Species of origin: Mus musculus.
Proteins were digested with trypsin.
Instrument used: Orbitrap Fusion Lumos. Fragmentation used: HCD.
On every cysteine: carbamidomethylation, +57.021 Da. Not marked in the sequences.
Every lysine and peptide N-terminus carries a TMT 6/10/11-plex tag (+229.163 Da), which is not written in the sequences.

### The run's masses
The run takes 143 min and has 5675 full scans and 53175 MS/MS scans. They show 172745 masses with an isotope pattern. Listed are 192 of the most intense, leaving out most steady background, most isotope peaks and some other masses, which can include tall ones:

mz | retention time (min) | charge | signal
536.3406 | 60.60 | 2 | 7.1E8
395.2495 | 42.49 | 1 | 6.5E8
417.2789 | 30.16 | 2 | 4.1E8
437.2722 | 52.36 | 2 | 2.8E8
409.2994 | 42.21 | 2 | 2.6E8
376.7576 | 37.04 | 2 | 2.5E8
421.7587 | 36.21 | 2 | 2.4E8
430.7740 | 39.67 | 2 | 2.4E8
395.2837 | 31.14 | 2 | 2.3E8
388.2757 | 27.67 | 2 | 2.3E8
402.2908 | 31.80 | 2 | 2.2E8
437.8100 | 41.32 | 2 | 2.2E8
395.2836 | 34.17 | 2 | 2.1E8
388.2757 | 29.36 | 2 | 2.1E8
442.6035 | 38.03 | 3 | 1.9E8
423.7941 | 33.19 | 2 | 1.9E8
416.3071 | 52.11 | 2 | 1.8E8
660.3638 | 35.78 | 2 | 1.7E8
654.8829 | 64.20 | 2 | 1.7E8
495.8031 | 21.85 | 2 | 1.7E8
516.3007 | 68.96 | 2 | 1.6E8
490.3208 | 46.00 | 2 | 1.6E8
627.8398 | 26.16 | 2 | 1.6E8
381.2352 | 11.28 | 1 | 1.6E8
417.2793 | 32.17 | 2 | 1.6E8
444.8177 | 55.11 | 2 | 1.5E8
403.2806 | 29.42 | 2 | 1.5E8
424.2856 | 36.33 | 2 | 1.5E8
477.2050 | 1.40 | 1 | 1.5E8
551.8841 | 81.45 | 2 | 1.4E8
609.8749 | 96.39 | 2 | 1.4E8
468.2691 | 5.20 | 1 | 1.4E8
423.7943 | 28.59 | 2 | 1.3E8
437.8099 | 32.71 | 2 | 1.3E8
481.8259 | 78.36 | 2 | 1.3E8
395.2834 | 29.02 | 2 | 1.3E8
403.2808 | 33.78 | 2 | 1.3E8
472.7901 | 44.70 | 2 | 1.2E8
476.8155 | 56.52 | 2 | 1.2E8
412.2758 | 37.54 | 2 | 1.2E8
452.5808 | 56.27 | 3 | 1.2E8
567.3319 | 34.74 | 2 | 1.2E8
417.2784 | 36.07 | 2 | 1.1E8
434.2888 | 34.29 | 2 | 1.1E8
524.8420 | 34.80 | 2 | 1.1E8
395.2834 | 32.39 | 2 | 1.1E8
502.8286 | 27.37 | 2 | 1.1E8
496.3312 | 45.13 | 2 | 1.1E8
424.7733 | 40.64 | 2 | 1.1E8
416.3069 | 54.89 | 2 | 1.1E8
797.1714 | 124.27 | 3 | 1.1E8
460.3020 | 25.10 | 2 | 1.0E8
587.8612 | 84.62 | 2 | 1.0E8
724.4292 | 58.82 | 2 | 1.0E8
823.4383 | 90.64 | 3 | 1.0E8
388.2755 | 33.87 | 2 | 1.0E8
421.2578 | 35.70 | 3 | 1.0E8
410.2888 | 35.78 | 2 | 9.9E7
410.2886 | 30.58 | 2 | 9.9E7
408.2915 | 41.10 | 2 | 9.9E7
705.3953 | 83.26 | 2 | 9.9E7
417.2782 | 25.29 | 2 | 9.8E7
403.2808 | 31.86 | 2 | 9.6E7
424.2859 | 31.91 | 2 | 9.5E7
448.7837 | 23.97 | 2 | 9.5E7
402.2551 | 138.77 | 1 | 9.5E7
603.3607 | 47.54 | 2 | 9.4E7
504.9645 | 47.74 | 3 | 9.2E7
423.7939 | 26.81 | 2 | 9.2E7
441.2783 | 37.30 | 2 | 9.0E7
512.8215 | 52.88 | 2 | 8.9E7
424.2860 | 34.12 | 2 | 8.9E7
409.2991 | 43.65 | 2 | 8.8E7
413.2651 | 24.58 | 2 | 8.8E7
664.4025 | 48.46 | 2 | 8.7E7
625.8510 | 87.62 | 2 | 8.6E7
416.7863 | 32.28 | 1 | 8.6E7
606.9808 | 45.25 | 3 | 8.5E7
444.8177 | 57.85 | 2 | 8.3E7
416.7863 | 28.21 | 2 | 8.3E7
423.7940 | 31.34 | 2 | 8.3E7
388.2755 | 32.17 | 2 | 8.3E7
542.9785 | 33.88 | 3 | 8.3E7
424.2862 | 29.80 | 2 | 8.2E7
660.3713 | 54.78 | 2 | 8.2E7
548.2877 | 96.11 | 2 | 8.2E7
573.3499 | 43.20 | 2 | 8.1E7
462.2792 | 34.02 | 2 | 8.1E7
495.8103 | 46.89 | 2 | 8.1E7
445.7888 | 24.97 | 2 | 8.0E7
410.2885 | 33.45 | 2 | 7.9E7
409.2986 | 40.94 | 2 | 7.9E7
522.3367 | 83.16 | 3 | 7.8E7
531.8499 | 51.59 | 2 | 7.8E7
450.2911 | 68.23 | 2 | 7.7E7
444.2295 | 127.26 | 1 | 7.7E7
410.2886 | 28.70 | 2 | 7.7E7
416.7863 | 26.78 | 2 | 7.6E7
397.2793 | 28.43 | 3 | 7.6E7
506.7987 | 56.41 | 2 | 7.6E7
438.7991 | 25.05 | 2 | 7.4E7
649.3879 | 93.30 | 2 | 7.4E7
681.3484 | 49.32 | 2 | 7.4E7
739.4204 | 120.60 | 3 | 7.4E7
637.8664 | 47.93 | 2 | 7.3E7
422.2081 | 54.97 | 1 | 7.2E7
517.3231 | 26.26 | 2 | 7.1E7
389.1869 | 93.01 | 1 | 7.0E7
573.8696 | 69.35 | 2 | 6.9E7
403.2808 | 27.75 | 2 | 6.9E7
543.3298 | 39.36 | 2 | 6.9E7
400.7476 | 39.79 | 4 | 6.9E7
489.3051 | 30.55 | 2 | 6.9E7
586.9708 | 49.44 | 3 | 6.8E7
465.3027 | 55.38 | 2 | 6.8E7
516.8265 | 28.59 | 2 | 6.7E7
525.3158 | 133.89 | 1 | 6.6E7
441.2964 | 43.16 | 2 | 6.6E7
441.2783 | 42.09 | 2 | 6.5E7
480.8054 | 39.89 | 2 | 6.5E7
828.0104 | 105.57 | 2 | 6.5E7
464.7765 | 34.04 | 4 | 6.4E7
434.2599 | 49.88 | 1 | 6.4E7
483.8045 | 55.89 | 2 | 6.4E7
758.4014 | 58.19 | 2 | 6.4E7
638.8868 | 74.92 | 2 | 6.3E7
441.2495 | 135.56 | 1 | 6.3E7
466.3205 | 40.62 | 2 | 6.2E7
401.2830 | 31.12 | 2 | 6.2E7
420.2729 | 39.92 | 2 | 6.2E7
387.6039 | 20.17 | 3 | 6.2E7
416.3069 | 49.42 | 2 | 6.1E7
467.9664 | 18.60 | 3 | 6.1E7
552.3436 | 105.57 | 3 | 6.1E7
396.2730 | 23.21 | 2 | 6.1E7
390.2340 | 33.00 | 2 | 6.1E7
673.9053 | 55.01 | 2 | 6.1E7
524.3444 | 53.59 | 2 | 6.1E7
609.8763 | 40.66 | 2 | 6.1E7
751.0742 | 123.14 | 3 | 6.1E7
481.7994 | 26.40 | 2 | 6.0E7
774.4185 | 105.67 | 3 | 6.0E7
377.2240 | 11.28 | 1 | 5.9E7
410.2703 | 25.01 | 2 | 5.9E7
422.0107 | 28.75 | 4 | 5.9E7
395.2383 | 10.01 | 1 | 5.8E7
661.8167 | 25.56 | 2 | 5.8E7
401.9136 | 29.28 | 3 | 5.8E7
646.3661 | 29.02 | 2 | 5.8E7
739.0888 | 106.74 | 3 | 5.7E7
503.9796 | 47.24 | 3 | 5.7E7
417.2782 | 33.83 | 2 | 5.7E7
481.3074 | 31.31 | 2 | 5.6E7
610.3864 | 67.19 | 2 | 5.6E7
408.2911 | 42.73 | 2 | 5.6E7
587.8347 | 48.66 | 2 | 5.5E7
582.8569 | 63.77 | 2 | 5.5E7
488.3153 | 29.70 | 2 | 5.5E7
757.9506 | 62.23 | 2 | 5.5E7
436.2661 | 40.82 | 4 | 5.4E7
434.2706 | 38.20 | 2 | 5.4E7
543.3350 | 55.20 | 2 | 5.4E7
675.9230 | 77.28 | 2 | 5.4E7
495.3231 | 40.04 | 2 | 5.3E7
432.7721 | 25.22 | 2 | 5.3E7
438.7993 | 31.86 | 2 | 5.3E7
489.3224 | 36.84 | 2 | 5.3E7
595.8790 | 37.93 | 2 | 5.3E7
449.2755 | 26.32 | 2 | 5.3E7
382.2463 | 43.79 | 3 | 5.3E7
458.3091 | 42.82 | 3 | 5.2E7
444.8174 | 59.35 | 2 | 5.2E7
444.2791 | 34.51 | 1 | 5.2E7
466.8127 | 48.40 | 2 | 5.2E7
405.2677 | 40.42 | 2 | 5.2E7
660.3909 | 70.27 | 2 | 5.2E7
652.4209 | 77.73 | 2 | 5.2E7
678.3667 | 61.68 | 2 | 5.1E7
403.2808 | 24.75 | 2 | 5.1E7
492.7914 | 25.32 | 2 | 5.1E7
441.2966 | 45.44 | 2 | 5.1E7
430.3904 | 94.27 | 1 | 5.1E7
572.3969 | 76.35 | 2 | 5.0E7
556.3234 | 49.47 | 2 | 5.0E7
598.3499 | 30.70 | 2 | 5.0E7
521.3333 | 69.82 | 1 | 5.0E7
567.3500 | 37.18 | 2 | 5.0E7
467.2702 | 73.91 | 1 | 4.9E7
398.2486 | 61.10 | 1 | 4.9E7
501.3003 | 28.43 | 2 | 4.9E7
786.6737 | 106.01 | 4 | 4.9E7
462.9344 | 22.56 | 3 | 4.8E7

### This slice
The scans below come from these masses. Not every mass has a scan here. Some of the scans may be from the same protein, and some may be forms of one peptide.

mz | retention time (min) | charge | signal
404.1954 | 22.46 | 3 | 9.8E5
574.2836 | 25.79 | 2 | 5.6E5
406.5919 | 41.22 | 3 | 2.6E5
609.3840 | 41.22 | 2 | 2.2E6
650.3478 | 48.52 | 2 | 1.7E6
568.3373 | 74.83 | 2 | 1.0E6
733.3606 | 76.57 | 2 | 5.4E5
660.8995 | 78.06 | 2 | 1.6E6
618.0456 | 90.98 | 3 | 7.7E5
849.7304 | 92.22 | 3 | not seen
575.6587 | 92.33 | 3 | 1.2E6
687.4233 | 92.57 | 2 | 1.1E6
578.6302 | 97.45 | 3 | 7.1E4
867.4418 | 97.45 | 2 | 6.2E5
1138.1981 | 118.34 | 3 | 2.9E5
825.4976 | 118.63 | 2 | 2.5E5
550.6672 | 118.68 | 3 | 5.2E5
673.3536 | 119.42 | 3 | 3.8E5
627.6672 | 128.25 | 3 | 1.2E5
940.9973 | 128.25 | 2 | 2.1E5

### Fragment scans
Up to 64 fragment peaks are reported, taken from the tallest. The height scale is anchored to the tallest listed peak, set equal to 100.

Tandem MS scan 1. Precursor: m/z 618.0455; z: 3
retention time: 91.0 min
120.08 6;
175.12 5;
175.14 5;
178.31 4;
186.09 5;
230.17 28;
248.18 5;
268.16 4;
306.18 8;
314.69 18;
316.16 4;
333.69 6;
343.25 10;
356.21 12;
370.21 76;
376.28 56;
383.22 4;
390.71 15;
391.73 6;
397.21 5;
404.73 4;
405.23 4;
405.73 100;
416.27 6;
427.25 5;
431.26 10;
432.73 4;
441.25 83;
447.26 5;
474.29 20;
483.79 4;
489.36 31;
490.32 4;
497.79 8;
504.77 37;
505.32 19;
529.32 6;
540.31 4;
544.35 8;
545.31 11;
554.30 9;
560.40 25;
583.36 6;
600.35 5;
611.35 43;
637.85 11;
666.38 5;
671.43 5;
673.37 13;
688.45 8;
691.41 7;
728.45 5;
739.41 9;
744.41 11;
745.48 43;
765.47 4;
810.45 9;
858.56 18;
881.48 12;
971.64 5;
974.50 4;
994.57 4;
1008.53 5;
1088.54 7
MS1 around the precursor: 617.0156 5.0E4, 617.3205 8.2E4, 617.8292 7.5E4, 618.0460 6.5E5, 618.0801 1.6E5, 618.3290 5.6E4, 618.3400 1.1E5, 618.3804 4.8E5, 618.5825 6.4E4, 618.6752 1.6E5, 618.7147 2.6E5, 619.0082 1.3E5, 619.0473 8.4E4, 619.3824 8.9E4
Fragment annotation:
* 376.28 = y1
* 489.36 = y2
* 560.40 = y3
* 688.45 = y4
* 745.48 = y5
* 858.56 = y6
* 971.64 = y7
* 343.25 = b1
* 474.29 = b2
* 611.35 = b3
* 306.18 = b3 2+
* 739.41 = b4
* 370.21 = b4 2+
* 810.45 = b5
* 405.73 = b5 2+
* 881.48 = b6
* 441.25 = b6 2+
* 994.57 = b7
* 497.79 = b7 2+
* 671.43 = y4-NH3
* 728.45 = y5-NH3
* 397.21 = b5-NH3 2+
* 432.73 = b6-NH3 2+
* 583.36 = a3
* 186.09 = internal GQ
* 230.17 = intact tag
Interpretation: LMHQAALLGQALK (prob. 99%)
Source protein: Thioredoxin reductase 1, cytoplasmic (Txnrd1, Q9JMH6)

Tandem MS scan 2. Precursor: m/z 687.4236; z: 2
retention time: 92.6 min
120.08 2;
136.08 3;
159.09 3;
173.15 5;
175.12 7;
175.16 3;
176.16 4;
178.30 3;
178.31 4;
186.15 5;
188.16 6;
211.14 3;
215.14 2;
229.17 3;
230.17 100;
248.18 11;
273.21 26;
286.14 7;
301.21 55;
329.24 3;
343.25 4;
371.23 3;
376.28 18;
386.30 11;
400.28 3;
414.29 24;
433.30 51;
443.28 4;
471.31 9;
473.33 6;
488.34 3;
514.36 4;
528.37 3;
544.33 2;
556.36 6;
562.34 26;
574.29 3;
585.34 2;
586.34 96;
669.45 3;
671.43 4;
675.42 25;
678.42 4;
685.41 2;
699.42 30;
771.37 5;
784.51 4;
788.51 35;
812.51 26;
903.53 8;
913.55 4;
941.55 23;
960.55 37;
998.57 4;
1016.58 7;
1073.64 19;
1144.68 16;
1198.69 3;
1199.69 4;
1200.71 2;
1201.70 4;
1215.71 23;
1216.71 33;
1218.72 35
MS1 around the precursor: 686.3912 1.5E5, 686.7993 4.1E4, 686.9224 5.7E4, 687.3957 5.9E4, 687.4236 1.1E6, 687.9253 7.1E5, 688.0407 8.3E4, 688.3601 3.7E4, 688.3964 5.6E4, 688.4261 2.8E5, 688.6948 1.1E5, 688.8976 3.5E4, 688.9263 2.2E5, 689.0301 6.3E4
Fragment annotation:
* 376.28 = y1
* 433.30 = y2
* 562.34 = y3
* 675.42 = y4
* 788.51 = y5
* 903.53 = y6
* 960.55 = y7
* 1073.64 = y8
* 301.21 = b1
* 414.29 = b2
* 471.31 = b3
* 586.34 = b4
* 699.42 = b5
* 812.51 = b6
* 941.55 = b7
* 998.57 = b8
* 544.33 = y3-H2O
* 273.21 = a1
* 386.30 = a2
* 671.43 = a5
* 784.51 = a6
* 913.55 = a7
* 678.42 = precursor-H2O 2+
* 286.14 = internal IGD
* 230.17 = intact tag
Interpretation: AIGDILEGK (prob. 99%)
Source protein: Thioredoxin reductase 1, cytoplasmic (Txnrd1, Q9JMH6)

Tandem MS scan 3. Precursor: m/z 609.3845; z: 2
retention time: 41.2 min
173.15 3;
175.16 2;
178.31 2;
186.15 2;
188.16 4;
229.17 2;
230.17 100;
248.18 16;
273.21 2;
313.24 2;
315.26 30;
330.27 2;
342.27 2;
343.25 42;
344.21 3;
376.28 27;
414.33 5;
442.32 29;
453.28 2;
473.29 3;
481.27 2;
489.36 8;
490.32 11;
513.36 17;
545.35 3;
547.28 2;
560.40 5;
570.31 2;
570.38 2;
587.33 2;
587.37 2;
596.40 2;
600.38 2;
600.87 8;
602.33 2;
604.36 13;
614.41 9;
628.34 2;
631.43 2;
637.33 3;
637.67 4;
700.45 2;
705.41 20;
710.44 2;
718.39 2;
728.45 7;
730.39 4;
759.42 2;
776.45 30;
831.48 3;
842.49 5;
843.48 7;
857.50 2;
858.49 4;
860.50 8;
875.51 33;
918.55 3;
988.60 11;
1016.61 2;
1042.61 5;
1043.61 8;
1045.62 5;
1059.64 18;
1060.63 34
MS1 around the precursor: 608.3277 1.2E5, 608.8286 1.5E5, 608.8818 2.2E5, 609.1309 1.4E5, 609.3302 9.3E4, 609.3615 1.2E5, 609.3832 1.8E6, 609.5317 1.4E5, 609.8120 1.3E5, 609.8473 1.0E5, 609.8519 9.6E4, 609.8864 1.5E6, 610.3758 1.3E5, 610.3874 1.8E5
Fragment annotation:
* 376.28 = y1
* 490.32 = y2
* 604.36 = y3
* 705.41 = y4
* 776.45 = y5
* 875.51 = y6
* 343.25 = b1
* 442.32 = b2
* 513.36 = b3
* 614.41 = b4
* 728.45 = b5
* 842.49 = b6
* 473.29 = y2-NH3
* 587.33 = y3-NH3
* 759.42 = y5-NH3
* 857.50 = y6-H2O
* 858.49 = y6-NH3
* 596.40 = b4-H2O
* 710.44 = b5-H2O
* 315.26 = a1
* 414.33 = a2
* 700.45 = a5
* 600.38 = precursor-H2O 2+
* 600.87 = precursor-NH3 2+
* 230.17 = intact tag
Interpretation: IVATNNK (prob. 99%)
Source protein: Thioredoxin reductase 1, cytoplasmic (Txnrd1, Q9JMH6)
Likely also present: ATAEQLK (2+, m/z 609.88): y2 489.36, b4 602.33, b5 730.39, b6 843.48, y6 918.55

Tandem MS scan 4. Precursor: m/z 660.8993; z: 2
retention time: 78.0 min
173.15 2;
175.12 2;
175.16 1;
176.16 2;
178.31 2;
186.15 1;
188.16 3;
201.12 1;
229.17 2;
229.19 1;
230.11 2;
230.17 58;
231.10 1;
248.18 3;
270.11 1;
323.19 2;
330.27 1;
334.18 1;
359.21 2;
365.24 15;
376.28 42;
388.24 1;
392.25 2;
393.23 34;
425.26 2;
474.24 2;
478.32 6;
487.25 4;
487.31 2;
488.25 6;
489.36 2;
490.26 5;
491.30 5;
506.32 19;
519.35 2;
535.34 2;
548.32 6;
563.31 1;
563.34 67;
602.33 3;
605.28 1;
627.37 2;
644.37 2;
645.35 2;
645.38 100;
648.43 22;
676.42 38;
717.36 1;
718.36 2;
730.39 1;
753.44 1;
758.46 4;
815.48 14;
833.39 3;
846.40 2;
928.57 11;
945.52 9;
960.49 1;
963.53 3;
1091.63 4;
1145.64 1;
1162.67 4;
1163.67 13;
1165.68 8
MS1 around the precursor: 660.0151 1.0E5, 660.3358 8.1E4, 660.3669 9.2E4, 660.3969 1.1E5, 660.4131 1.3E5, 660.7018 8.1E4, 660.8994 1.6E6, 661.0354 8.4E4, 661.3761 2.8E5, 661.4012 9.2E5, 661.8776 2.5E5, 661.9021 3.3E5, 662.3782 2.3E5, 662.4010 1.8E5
Fragment annotation:
* 376.28 = y1
* 491.30 = y2
* 548.32 = y3
* 645.38 = y4
* 323.19 = y4 2+
* 758.46 = y5
* 815.48 = y6
* 928.57 = y7
* 393.23 = b1
* 506.32 = b2
* 563.34 = b3
* 676.42 = b4
* 945.52 = b7
* 627.37 = y4-H2O
* 365.24 = a1
* 478.32 = a2
* 535.34 = a3
* 648.43 = a4
* 270.11 = internal PGD
* 230.17 = intact tag
Interpretation: YLGIPGDK (prob. 99%)
Source protein: Thioredoxin reductase 1, cytoplasmic (Txnrd1, Q9JMH6)

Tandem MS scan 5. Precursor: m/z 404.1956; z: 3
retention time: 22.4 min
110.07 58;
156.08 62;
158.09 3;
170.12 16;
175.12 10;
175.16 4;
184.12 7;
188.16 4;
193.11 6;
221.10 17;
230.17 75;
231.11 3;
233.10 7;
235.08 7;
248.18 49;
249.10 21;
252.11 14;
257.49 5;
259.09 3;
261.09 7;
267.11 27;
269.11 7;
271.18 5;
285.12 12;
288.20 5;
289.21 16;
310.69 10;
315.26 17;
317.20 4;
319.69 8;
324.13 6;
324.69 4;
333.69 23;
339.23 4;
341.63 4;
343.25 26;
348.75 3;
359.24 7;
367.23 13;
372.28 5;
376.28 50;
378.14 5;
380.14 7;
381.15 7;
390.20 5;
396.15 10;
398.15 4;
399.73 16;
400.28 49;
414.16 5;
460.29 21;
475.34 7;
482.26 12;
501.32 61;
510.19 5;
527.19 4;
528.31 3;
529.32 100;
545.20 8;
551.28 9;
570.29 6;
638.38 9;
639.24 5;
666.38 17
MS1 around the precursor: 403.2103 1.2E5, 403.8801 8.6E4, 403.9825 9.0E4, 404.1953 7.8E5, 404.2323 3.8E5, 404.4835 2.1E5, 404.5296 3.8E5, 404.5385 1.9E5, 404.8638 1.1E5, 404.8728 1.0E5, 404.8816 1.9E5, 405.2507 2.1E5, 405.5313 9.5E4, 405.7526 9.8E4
Fragment annotation:
* 156.08 = y1
* 285.12 = y2
* 414.16 = y3
* 545.20 = y4
* 341.63 = y5 2+
* 343.25 = b1
* 400.28 = b2
* 529.32 = b3
* 666.38 = b4
* 333.69 = b4 2+
* 267.11 = y2-H2O
* 396.15 = y3-H2O
* 527.19 = y4-H2O
* 324.69 = b4-H2O 2+
* 315.26 = a1
* 372.28 = a2
* 501.32 = a3
* 638.38 = a4
* 233.10 = internal ME-CO
* 259.09 = internal EE
* 261.09 = internal ME
* 269.11 = internal HM
* 324.13 = internal GEH
* 380.14 = internal EHM-H2O
* 398.15 = internal EHM
* 110.07 = imm(H)
* 230.17 = intact tag
Interpretation: IGEHMEEH (prob. 99%)
Source protein: Thioredoxin reductase 1, cytoplasmic (Txnrd1, Q9JMH6)

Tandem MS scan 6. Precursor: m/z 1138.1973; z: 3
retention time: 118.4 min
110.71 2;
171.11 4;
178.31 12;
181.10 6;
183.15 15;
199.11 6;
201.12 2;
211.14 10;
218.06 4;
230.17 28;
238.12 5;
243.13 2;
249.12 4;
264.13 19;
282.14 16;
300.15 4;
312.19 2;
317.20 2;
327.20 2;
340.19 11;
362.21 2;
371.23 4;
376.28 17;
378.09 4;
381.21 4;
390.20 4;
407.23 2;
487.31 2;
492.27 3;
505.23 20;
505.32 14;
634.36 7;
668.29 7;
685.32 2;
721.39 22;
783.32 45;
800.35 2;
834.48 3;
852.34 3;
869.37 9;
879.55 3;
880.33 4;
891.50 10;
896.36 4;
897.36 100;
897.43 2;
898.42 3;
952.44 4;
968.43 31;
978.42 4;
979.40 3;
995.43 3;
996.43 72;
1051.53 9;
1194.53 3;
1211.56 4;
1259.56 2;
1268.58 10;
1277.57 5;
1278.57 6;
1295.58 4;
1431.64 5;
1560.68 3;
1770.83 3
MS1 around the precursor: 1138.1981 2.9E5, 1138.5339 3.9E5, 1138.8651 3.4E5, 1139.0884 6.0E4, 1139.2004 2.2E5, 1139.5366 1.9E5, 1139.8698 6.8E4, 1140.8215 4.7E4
Fragment annotation:
* 376.28 = y1
* 505.32 = y2
* 634.36 = y3
* 721.39 = y4
* 834.48 = y5
* 891.50 = y6
* 1051.53 = y7
* 1211.56 = y8
* 1268.58 = y9
* 1431.64 = y10
* 1560.68 = y11
* 1770.83 = y13
* 390.20 = b1
* 505.23 = b2
* 668.29 = b3
* 783.32 = b4
* 897.36 = b5
* 996.43 = b6
* 1194.53 = b8
* 1295.58 = b9
* 487.31 = y2-H2O
* 880.33 = b5-NH3
* 978.42 = b6-H2O
* 979.40 = b6-NH3
* 1277.57 = b9-H2O
* 362.21 = a1
* 869.37 = a5
* 968.43 = a6
* 171.11 = internal GL
* 181.10 = internal PT-H2O
* 183.15 = internal PL-CO
* 199.11 = internal PT
* 201.12 = internal TV
* 211.14 = internal PL
* 218.06 = internal GC
* 243.13 = internal LE
* 249.12 = internal FT
* 282.14 = internal PTT-H2O
* 300.15 = internal PTT
* 312.19 = internal TPL
* 340.19 = internal PLE
* 378.09 = internal GCC
* 230.17 = intact tag
* 1278.57 = b9-H2O 13C
Interpretation: CDYDNVPTTVFTPLEYGCCGLSEEK (prob. 99%)
Source protein: Thioredoxin reductase 1, cytoplasmic (Txnrd1, Q9JMH6)

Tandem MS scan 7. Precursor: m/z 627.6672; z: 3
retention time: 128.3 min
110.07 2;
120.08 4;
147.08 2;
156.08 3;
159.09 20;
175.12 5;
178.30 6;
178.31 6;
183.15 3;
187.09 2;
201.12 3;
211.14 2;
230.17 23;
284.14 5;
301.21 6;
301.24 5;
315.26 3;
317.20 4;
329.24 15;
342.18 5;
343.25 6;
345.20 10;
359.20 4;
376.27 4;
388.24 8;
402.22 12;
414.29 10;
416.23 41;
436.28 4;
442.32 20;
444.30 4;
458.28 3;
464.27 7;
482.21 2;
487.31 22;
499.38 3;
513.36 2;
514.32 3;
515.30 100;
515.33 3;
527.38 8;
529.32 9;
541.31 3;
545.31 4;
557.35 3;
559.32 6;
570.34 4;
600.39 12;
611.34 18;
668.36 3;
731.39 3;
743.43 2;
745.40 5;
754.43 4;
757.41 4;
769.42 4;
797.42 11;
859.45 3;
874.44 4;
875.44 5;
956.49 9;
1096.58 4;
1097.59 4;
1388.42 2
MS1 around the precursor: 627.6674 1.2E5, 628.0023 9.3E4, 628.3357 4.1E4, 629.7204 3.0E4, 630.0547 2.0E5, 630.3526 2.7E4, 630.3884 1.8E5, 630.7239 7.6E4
Fragment annotation:
* 175.12 = y1
* 359.20 = y3
* 559.32 = y5
* 745.40 = y6
* 874.44 = y7
* 317.20 = b1
* 464.27 = b2
* 611.34 = b3
* 797.42 = b4
* 342.18 = y3-NH3
* 541.31 = y5-H2O
* 436.28 = a2
* 769.42 = a4
* 120.08 = imm(F)
* 159.09 = imm(W)
* 230.17 = intact tag
Interpretation: SFFWPLEWTVPSR (prob. 99%)
Source protein: Thioredoxin reductase 1, cytoplasmic (Txnrd1, Q9JMH6)

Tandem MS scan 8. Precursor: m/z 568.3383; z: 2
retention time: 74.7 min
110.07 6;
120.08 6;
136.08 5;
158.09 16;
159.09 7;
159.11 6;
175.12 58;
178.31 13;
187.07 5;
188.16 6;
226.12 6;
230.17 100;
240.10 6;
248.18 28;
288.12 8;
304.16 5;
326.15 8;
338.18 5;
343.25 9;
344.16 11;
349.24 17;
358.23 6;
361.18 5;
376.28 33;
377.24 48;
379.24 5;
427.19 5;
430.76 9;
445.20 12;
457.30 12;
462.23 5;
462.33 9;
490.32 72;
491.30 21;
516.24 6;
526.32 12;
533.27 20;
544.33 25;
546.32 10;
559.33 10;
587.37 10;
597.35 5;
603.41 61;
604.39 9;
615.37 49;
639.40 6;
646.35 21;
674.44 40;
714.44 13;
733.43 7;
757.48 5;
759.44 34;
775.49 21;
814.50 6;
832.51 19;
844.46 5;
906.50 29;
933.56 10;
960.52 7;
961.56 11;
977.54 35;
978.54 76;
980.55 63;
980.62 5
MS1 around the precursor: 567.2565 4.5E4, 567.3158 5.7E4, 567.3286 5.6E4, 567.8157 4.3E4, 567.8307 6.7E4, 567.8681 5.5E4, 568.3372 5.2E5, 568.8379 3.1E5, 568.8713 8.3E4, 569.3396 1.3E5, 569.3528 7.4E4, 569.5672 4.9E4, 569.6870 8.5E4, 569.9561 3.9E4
Fragment annotation:
* 175.12 = y1
* 304.16 = y2
* 361.18 = y3
* 462.23 = y4
* 533.27 = y5
* 646.35 = y6
* 759.44 = y7
* 377.24 = b1
* 490.32 = b2
* 603.41 = b3
* 674.44 = b4
* 775.49 = b5
* 832.51 = b6
* 961.56 = b7
* 158.09 = y1-NH3
* 344.16 = y3-NH3
* 445.20 = y4-NH3
* 516.24 = y5-NH3
* 757.48 = b5-H2O
* 814.50 = b6-H2O
* 349.24 = a1
* 462.33 = a2
* 933.56 = a7
* 559.33 = precursor-H2O 2+
* 187.07 = internal GE
* 288.12 = internal TGE
* 120.08 = imm(F)
* 230.17 = intact tag
Interpretation: FLIATGER (prob. 99%)
Source protein: Thioredoxin reductase 1, cytoplasmic (Txnrd1, Q9JMH6)

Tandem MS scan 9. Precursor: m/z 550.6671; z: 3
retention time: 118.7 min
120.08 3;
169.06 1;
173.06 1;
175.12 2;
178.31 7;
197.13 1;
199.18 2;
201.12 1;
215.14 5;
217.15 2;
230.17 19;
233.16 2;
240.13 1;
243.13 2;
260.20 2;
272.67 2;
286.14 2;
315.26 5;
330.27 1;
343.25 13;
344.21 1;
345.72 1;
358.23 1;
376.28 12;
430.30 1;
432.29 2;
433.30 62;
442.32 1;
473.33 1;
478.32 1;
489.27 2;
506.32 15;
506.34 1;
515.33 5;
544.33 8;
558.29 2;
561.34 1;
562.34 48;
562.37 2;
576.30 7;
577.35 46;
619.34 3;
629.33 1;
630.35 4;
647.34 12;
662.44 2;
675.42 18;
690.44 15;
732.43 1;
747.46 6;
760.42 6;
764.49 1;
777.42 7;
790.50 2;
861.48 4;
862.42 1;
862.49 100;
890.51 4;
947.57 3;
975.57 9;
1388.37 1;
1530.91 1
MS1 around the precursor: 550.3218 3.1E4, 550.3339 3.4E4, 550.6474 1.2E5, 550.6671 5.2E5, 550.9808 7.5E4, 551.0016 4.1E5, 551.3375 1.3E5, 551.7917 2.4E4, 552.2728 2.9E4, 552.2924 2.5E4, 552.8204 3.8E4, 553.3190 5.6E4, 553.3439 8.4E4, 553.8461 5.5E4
Compared with scan 2, the neutral mass is about 276.15 Da heavier. Recurring here: scan 2's y1, y2, y3 and y4. Shifted by that mass: that scan's b1 to 577.35 (b3 here), b2 to 690.44 (b4 here), b3 to 747.46 (b5 here), b4 to 862.49 (b6 here), b5 to 975.57 (b7 here).
Fragment annotation:
* 376.28 = y1
* 433.30 = y2
* 217.15 = y2 2+
* 562.34 = y3
* 675.42 = y4
* 343.25 = b1
* 506.32 = b2
* 577.35 = b3
* 690.44 = b4
* 747.46 = b5
* 862.49 = b6
* 975.57 = b7
* 544.33 = y3-H2O
* 272.67 = y3-H2O 2+
* 315.26 = a1
* 478.32 = a2
* 662.44 = a4
* 947.57 = a7
* 173.06 = internal GD
* 215.14 = internal LE-CO
* 243.13 = internal LE
* 286.14 = internal IGD
* 230.17 = intact tag
Interpretation: IYAIGDILEGK (prob. 99%)
Source protein: Thioredoxin reductase 1, cytoplasmic (Txnrd1, Q9JMH6)

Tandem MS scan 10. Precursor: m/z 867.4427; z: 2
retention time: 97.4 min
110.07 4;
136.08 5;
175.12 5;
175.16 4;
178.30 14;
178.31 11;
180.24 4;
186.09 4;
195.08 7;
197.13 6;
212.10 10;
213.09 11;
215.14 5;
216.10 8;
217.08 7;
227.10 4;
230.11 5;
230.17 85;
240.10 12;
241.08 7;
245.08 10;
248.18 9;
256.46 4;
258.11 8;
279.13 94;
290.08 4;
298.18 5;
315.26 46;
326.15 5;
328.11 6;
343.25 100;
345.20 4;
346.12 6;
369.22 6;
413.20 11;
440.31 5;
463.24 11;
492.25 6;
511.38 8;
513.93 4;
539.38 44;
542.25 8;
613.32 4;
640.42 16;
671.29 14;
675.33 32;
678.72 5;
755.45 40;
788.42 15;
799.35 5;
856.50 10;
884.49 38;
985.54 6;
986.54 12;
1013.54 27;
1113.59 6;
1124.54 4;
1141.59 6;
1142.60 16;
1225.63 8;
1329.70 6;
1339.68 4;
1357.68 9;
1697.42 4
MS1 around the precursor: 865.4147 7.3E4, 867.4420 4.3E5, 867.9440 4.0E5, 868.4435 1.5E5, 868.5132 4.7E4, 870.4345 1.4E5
Fragment annotation:
* 279.13 = y2
* 343.25 = b1
* 440.31 = b2
* 539.38 = b3
* 640.42 = b4
* 755.45 = b5
* 884.49 = b6
* 1013.54 = b7
* 1141.59 = b8
* 315.26 = a1
* 511.38 = a3
* 856.50 = a6
* 985.54 = a7
* 197.13 = internal PV
* 212.10 = internal QT-H2O
* 216.10 = internal TN
* 217.08 = internal TD
* 230.11 = internal QT
* 240.10 = internal EQ-H2O
* 245.08 = internal DE
* 258.11 = internal EQ
* 298.18 = internal PVT
* 328.11 = internal TDE-H2O
* 346.12 = internal TDE
* 413.20 = internal PVTD
* 542.25 = internal PVTDE
* 671.29 = internal PVTDEE
* 136.08 = imm(Y)
* 230.17 = intact tag
Interpretation: IPVTDEEQTNVPY (prob. 99%)
Source protein: Thioredoxin reductase 1, cytoplasmic (Txnrd1, Q9JMH6)

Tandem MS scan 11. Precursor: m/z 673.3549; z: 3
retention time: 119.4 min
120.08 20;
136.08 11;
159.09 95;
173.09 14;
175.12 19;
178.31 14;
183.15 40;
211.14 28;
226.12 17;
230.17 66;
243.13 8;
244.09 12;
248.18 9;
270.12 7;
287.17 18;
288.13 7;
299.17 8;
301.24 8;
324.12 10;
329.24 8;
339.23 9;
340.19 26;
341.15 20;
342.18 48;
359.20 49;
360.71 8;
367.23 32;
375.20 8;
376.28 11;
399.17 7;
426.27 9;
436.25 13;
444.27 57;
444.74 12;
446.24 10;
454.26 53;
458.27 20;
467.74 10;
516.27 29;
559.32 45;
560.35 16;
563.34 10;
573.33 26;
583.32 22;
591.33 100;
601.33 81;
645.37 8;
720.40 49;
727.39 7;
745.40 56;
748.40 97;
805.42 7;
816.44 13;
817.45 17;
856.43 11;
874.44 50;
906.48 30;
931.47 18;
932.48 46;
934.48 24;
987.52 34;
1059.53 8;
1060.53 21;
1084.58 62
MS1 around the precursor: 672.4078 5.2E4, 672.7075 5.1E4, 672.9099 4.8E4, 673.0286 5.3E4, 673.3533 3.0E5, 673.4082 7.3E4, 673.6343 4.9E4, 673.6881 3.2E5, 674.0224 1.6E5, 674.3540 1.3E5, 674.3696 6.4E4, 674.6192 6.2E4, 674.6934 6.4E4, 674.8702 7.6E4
Relative to scan 7, this peptide measures about 137.06 Da heavier. The peaks in common include scan 7's y1, y3, y5, y6 and y7. Shifted by that mass: scan 7's b1 to 454.26 (b2 here), b2 to 601.33 (b3 here), b3 to 748.40 (b4 here), b4 to 934.48 (b5 here).
Fragment annotation:
* 175.12 = y1
* 359.20 = y3
* 458.27 = y4
* 559.32 = y5
* 745.40 = y6
* 874.44 = y7
* 987.52 = y8
* 1084.58 = y9
* 367.23 = b1
* 454.26 = b2
* 601.33 = b3
* 748.40 = b4
* 934.48 = b5
* 467.74 = b5 2+
* 516.27 = b6 2+
* 342.18 = y3-NH3
* 727.39 = y6-H2O
* 856.43 = y7-H2O
* 436.25 = b2-H2O
* 583.32 = b3-H2O
* 339.23 = a1
* 426.27 = a2
* 573.33 = a3
* 720.40 = a4
* 906.48 = a5
* 183.15 = internal PL-CO
* 211.14 = internal PL
* 243.13 = internal LE
* 270.12 = internal WT-H2O
* 288.13 = internal WT
* 340.19 = internal PLE
* 120.08 = imm(F)
* 159.09 = imm(W)
* 230.17 = intact tag
Interpretation: HSFFWPLEWTVPSR (prob. 99%)
Source protein: Thioredoxin reductase 1, cytoplasmic (Txnrd1, Q9JMH6)

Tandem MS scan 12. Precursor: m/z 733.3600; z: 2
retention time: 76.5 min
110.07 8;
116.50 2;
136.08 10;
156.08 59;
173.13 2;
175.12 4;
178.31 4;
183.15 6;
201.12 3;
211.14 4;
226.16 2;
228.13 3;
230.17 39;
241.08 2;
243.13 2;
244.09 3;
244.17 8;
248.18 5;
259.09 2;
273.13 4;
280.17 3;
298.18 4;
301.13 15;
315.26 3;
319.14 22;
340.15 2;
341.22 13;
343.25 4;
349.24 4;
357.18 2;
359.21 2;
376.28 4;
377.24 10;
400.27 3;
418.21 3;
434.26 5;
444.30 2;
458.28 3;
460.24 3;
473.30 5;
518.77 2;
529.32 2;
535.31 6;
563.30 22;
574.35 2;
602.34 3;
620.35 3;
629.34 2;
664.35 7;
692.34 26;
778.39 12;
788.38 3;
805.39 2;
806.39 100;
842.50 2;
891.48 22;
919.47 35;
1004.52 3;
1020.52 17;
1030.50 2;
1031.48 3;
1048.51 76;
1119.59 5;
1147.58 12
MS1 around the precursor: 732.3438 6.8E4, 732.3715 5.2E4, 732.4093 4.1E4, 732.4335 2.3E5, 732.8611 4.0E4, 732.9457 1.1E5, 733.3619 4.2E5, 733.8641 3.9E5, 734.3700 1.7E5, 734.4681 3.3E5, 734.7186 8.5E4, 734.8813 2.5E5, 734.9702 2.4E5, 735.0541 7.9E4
Fragment annotation:
* 156.08 = y1
* 319.14 = y2
* 418.21 = y3
* 377.24 = b1
* 434.26 = b2
* 563.30 = b3
* 692.34 = b4
* 806.39 = b5
* 919.47 = b6
* 1048.51 = b7
* 1147.58 = b8
* 301.13 = y2-H2O
* 788.38 = b5-H2O
* 1030.50 = b7-H2O
* 1031.48 = b7-NH3
* 349.24 = a1
* 535.31 = a3
* 664.35 = a4
* 778.39 = a5
* 891.48 = a6
* 1020.52 = a7
* 1119.59 = a8
* 228.13 = internal NI
* 241.08 = internal EE-H2O
* 243.13 = internal IE
* 244.09 = internal EN
* 259.09 = internal EE
* 357.18 = internal ENI
* 110.07 = imm(H)
* 136.08 = imm(Y)
* 230.17 = intact tag
Interpretation: FGEENIEVYH (prob. 99%)
Source protein: Thioredoxin reductase 1, cytoplasmic (Txnrd1, Q9JMH6)

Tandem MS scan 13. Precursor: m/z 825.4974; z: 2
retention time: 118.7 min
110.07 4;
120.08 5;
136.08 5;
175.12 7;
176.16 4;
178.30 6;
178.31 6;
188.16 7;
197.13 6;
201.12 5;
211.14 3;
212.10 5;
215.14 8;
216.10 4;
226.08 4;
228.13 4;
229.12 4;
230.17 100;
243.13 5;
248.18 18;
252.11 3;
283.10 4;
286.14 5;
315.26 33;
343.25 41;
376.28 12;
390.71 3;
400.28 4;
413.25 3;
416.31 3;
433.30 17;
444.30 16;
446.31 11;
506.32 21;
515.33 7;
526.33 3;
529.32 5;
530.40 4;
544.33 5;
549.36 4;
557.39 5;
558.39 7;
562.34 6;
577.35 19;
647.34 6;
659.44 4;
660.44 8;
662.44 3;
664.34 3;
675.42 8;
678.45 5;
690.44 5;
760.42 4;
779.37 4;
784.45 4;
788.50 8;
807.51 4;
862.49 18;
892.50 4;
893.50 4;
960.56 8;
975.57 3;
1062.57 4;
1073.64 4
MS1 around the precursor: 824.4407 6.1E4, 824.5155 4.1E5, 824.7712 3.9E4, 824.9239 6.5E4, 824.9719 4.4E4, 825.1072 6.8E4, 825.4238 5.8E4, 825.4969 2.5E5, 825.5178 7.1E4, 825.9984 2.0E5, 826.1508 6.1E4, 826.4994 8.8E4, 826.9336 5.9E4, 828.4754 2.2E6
The same neutral mass as scan 9, at another charge and at about the same time. Shared peaks include that scan's b3, b4, b6, b7, y1, y2, y3 and y4.
Fragment annotation:
* 376.28 = y1
* 433.30 = y2
* 562.34 = y3
* 675.42 = y4
* 788.50 = y5
* 960.56 = y7
* 1073.64 = y8
* 343.25 = b1
* 506.32 = b2
* 577.35 = b3
* 690.44 = b4
* 862.49 = b6
* 975.57 = b7
* 544.33 = y3-H2O
* 315.26 = a1
* 549.36 = a3
* 662.44 = a4
* 286.14 = internal IGD
* 136.08 = imm(Y)
* 230.17 = intact tag
Interpretation: IYAIGDILEGK (prob. 99%)
Source protein: Thioredoxin reductase 1, cytoplasmic (Txnrd1, Q9JMH6)

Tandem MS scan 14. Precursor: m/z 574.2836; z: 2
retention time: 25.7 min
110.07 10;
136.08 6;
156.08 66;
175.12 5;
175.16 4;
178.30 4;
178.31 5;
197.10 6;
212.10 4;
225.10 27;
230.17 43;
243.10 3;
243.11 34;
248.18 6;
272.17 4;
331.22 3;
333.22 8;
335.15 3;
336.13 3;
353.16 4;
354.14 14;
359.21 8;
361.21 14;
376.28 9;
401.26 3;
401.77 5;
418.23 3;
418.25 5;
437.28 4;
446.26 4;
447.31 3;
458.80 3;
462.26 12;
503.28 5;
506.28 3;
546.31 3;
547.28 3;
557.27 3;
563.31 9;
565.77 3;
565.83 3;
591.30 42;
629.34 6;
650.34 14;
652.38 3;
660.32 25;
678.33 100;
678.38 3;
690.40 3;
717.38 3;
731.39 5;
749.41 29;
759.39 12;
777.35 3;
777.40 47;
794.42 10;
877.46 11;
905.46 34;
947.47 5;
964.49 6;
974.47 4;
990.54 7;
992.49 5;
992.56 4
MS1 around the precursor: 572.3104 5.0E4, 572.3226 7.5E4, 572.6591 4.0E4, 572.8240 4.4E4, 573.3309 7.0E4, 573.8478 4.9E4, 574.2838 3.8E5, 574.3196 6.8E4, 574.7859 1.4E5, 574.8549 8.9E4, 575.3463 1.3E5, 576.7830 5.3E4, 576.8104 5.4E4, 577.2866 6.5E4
Fragment annotation:
* 156.08 = y1
* 243.11 = y2
* 557.27 = y5
* 361.21 = b1
* 462.26 = b2
* 591.30 = b3
* 678.33 = b4
* 777.40 = b5
* 905.46 = b6
* 992.49 = b7
* 225.10 = y2-H2O
* 353.16 = y3-H2O
* 354.14 = y3-NH3
* 335.15 = y6-NH3 2+
* 660.32 = b4-H2O
* 759.39 = b5-H2O
* 974.47 = b7-H2O
* 333.22 = a1
* 563.31 = a3
* 650.34 = a4
* 749.41 = a5
* 877.46 = a6
* 964.49 = a7
* 565.77 = precursor-NH3 2+
* 110.07 = imm(H)
* 230.17 = intact tag
Interpretation: MTESVQSH (prob. 99%)
Source protein: Thioredoxin reductase 1, cytoplasmic (Txnrd1, Q9JMH6)

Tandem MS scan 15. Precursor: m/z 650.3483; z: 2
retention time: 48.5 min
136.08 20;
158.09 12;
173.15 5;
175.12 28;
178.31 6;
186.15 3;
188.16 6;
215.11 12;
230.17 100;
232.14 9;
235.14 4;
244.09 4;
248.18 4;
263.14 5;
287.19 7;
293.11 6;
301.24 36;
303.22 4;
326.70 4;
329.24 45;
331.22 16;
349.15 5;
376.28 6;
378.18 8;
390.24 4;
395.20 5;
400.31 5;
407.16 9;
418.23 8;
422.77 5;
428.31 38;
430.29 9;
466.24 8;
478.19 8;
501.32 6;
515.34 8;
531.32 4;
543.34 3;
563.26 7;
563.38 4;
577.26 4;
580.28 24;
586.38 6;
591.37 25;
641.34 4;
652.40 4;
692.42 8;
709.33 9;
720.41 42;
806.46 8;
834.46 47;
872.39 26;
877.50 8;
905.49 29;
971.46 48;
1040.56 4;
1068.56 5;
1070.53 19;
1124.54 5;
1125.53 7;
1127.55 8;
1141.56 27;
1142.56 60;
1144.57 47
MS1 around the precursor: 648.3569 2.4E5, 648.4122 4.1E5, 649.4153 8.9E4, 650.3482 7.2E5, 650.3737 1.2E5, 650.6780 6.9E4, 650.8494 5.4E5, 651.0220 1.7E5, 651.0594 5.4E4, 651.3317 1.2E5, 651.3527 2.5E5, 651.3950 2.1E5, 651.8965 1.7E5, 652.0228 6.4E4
Fragment annotation:
* 175.12 = y1
* 232.14 = y2
* 395.20 = y3
* 466.24 = y4
* 580.28 = y5
* 709.33 = y6
* 872.39 = y7
* 971.46 = y8
* 329.24 = b1
* 428.31 = b2
* 591.37 = b3
* 720.41 = b4
* 834.46 = b5
* 905.49 = b6
* 1068.56 = b7
* 158.09 = y1-NH3
* 215.11 = y2-NH3
* 378.18 = y3-NH3
* 563.26 = y5-NH3
* 301.24 = a1
* 400.31 = a2
* 563.38 = a3
* 692.42 = a4
* 806.46 = a5
* 877.50 = a6
* 1040.56 = a7
* 641.34 = precursor-H2O 2+
* 235.14 = internal VY-CO
* 244.09 = internal EN
* 263.14 = internal VY
* 293.11 = internal YE
* 349.15 = internal NAY
* 407.16 = internal YEN
* 478.19 = internal YENA
* 136.08 = imm(Y)
* 230.17 = intact tag
Interpretation: VVYENAYGR (prob. 99%)
Source protein: Thioredoxin reductase 1, cytoplasmic (Txnrd1, Q9JMH6)

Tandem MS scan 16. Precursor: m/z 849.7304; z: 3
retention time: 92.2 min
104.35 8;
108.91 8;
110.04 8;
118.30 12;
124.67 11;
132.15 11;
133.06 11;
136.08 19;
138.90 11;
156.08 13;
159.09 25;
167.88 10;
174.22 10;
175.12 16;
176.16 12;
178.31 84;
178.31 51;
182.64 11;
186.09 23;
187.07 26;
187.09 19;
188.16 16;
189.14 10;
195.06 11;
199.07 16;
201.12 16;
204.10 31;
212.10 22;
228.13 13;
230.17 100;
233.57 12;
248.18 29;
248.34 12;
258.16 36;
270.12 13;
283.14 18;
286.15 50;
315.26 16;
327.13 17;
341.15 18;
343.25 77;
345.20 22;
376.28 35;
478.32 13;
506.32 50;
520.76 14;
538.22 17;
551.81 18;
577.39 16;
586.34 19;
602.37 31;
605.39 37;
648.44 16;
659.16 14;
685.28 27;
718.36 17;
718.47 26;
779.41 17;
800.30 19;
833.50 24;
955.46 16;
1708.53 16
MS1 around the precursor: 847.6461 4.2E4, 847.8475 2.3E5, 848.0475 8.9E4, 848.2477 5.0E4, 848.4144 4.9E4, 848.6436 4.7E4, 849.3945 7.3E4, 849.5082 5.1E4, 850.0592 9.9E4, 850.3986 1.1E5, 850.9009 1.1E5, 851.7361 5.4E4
Fragment annotation: no assignments
Interpretation: no reliable match

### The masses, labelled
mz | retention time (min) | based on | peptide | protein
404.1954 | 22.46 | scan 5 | IGEHMEEH | Txnrd1
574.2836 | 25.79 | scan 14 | MTESVQSH | Txnrd1
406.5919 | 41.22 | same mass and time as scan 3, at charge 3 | IVATNNK | Txnrd1
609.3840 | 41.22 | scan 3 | IVATNNK | Txnrd1
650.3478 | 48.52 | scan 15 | VVYENAYGR | Txnrd1
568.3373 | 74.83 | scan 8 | FLIATGER | Txnrd1
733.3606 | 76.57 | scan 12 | FGEENIEVYH | Txnrd1
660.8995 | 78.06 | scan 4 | YLGIPGDK | Txnrd1
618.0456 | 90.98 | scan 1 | LMHQAALLGQALK | Txnrd1
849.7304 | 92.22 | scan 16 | unknown | -
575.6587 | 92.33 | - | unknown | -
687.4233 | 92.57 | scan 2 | AIGDILEGK | Txnrd1
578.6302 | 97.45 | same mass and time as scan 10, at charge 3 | IPVTDEEQTNVPY | Txnrd1
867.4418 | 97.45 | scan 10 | IPVTDEEQTNVPY | Txnrd1
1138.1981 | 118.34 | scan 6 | CDYDNVPTTVFTPLEYGCCGLSEEK | Txnrd1
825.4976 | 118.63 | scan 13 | IYAIGDILEGK | Txnrd1
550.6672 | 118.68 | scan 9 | IYAIGDILEGK | Txnrd1
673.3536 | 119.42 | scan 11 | HSFFWPLEWTVPSR | Txnrd1
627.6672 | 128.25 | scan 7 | SFFWPLEWTVPSR | Txnrd1
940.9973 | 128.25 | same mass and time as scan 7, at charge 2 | SFFWPLEWTVPSR | Txnrd1

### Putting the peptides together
- Scans 1, 2, 3, 4, 5, 6, 7, 8, 9, 10, 11, 12, 13, 14 and 15: 14 peptides of Thioredoxin reductase 1, cytoplasmic (Txnrd1, Q9JMH6). These scans cover residues 183-195, 215-222, 239-247, 254-260, 271-278, 281-288, 350-357, 430-453, 479-503 and 508-530 of its 613 residues.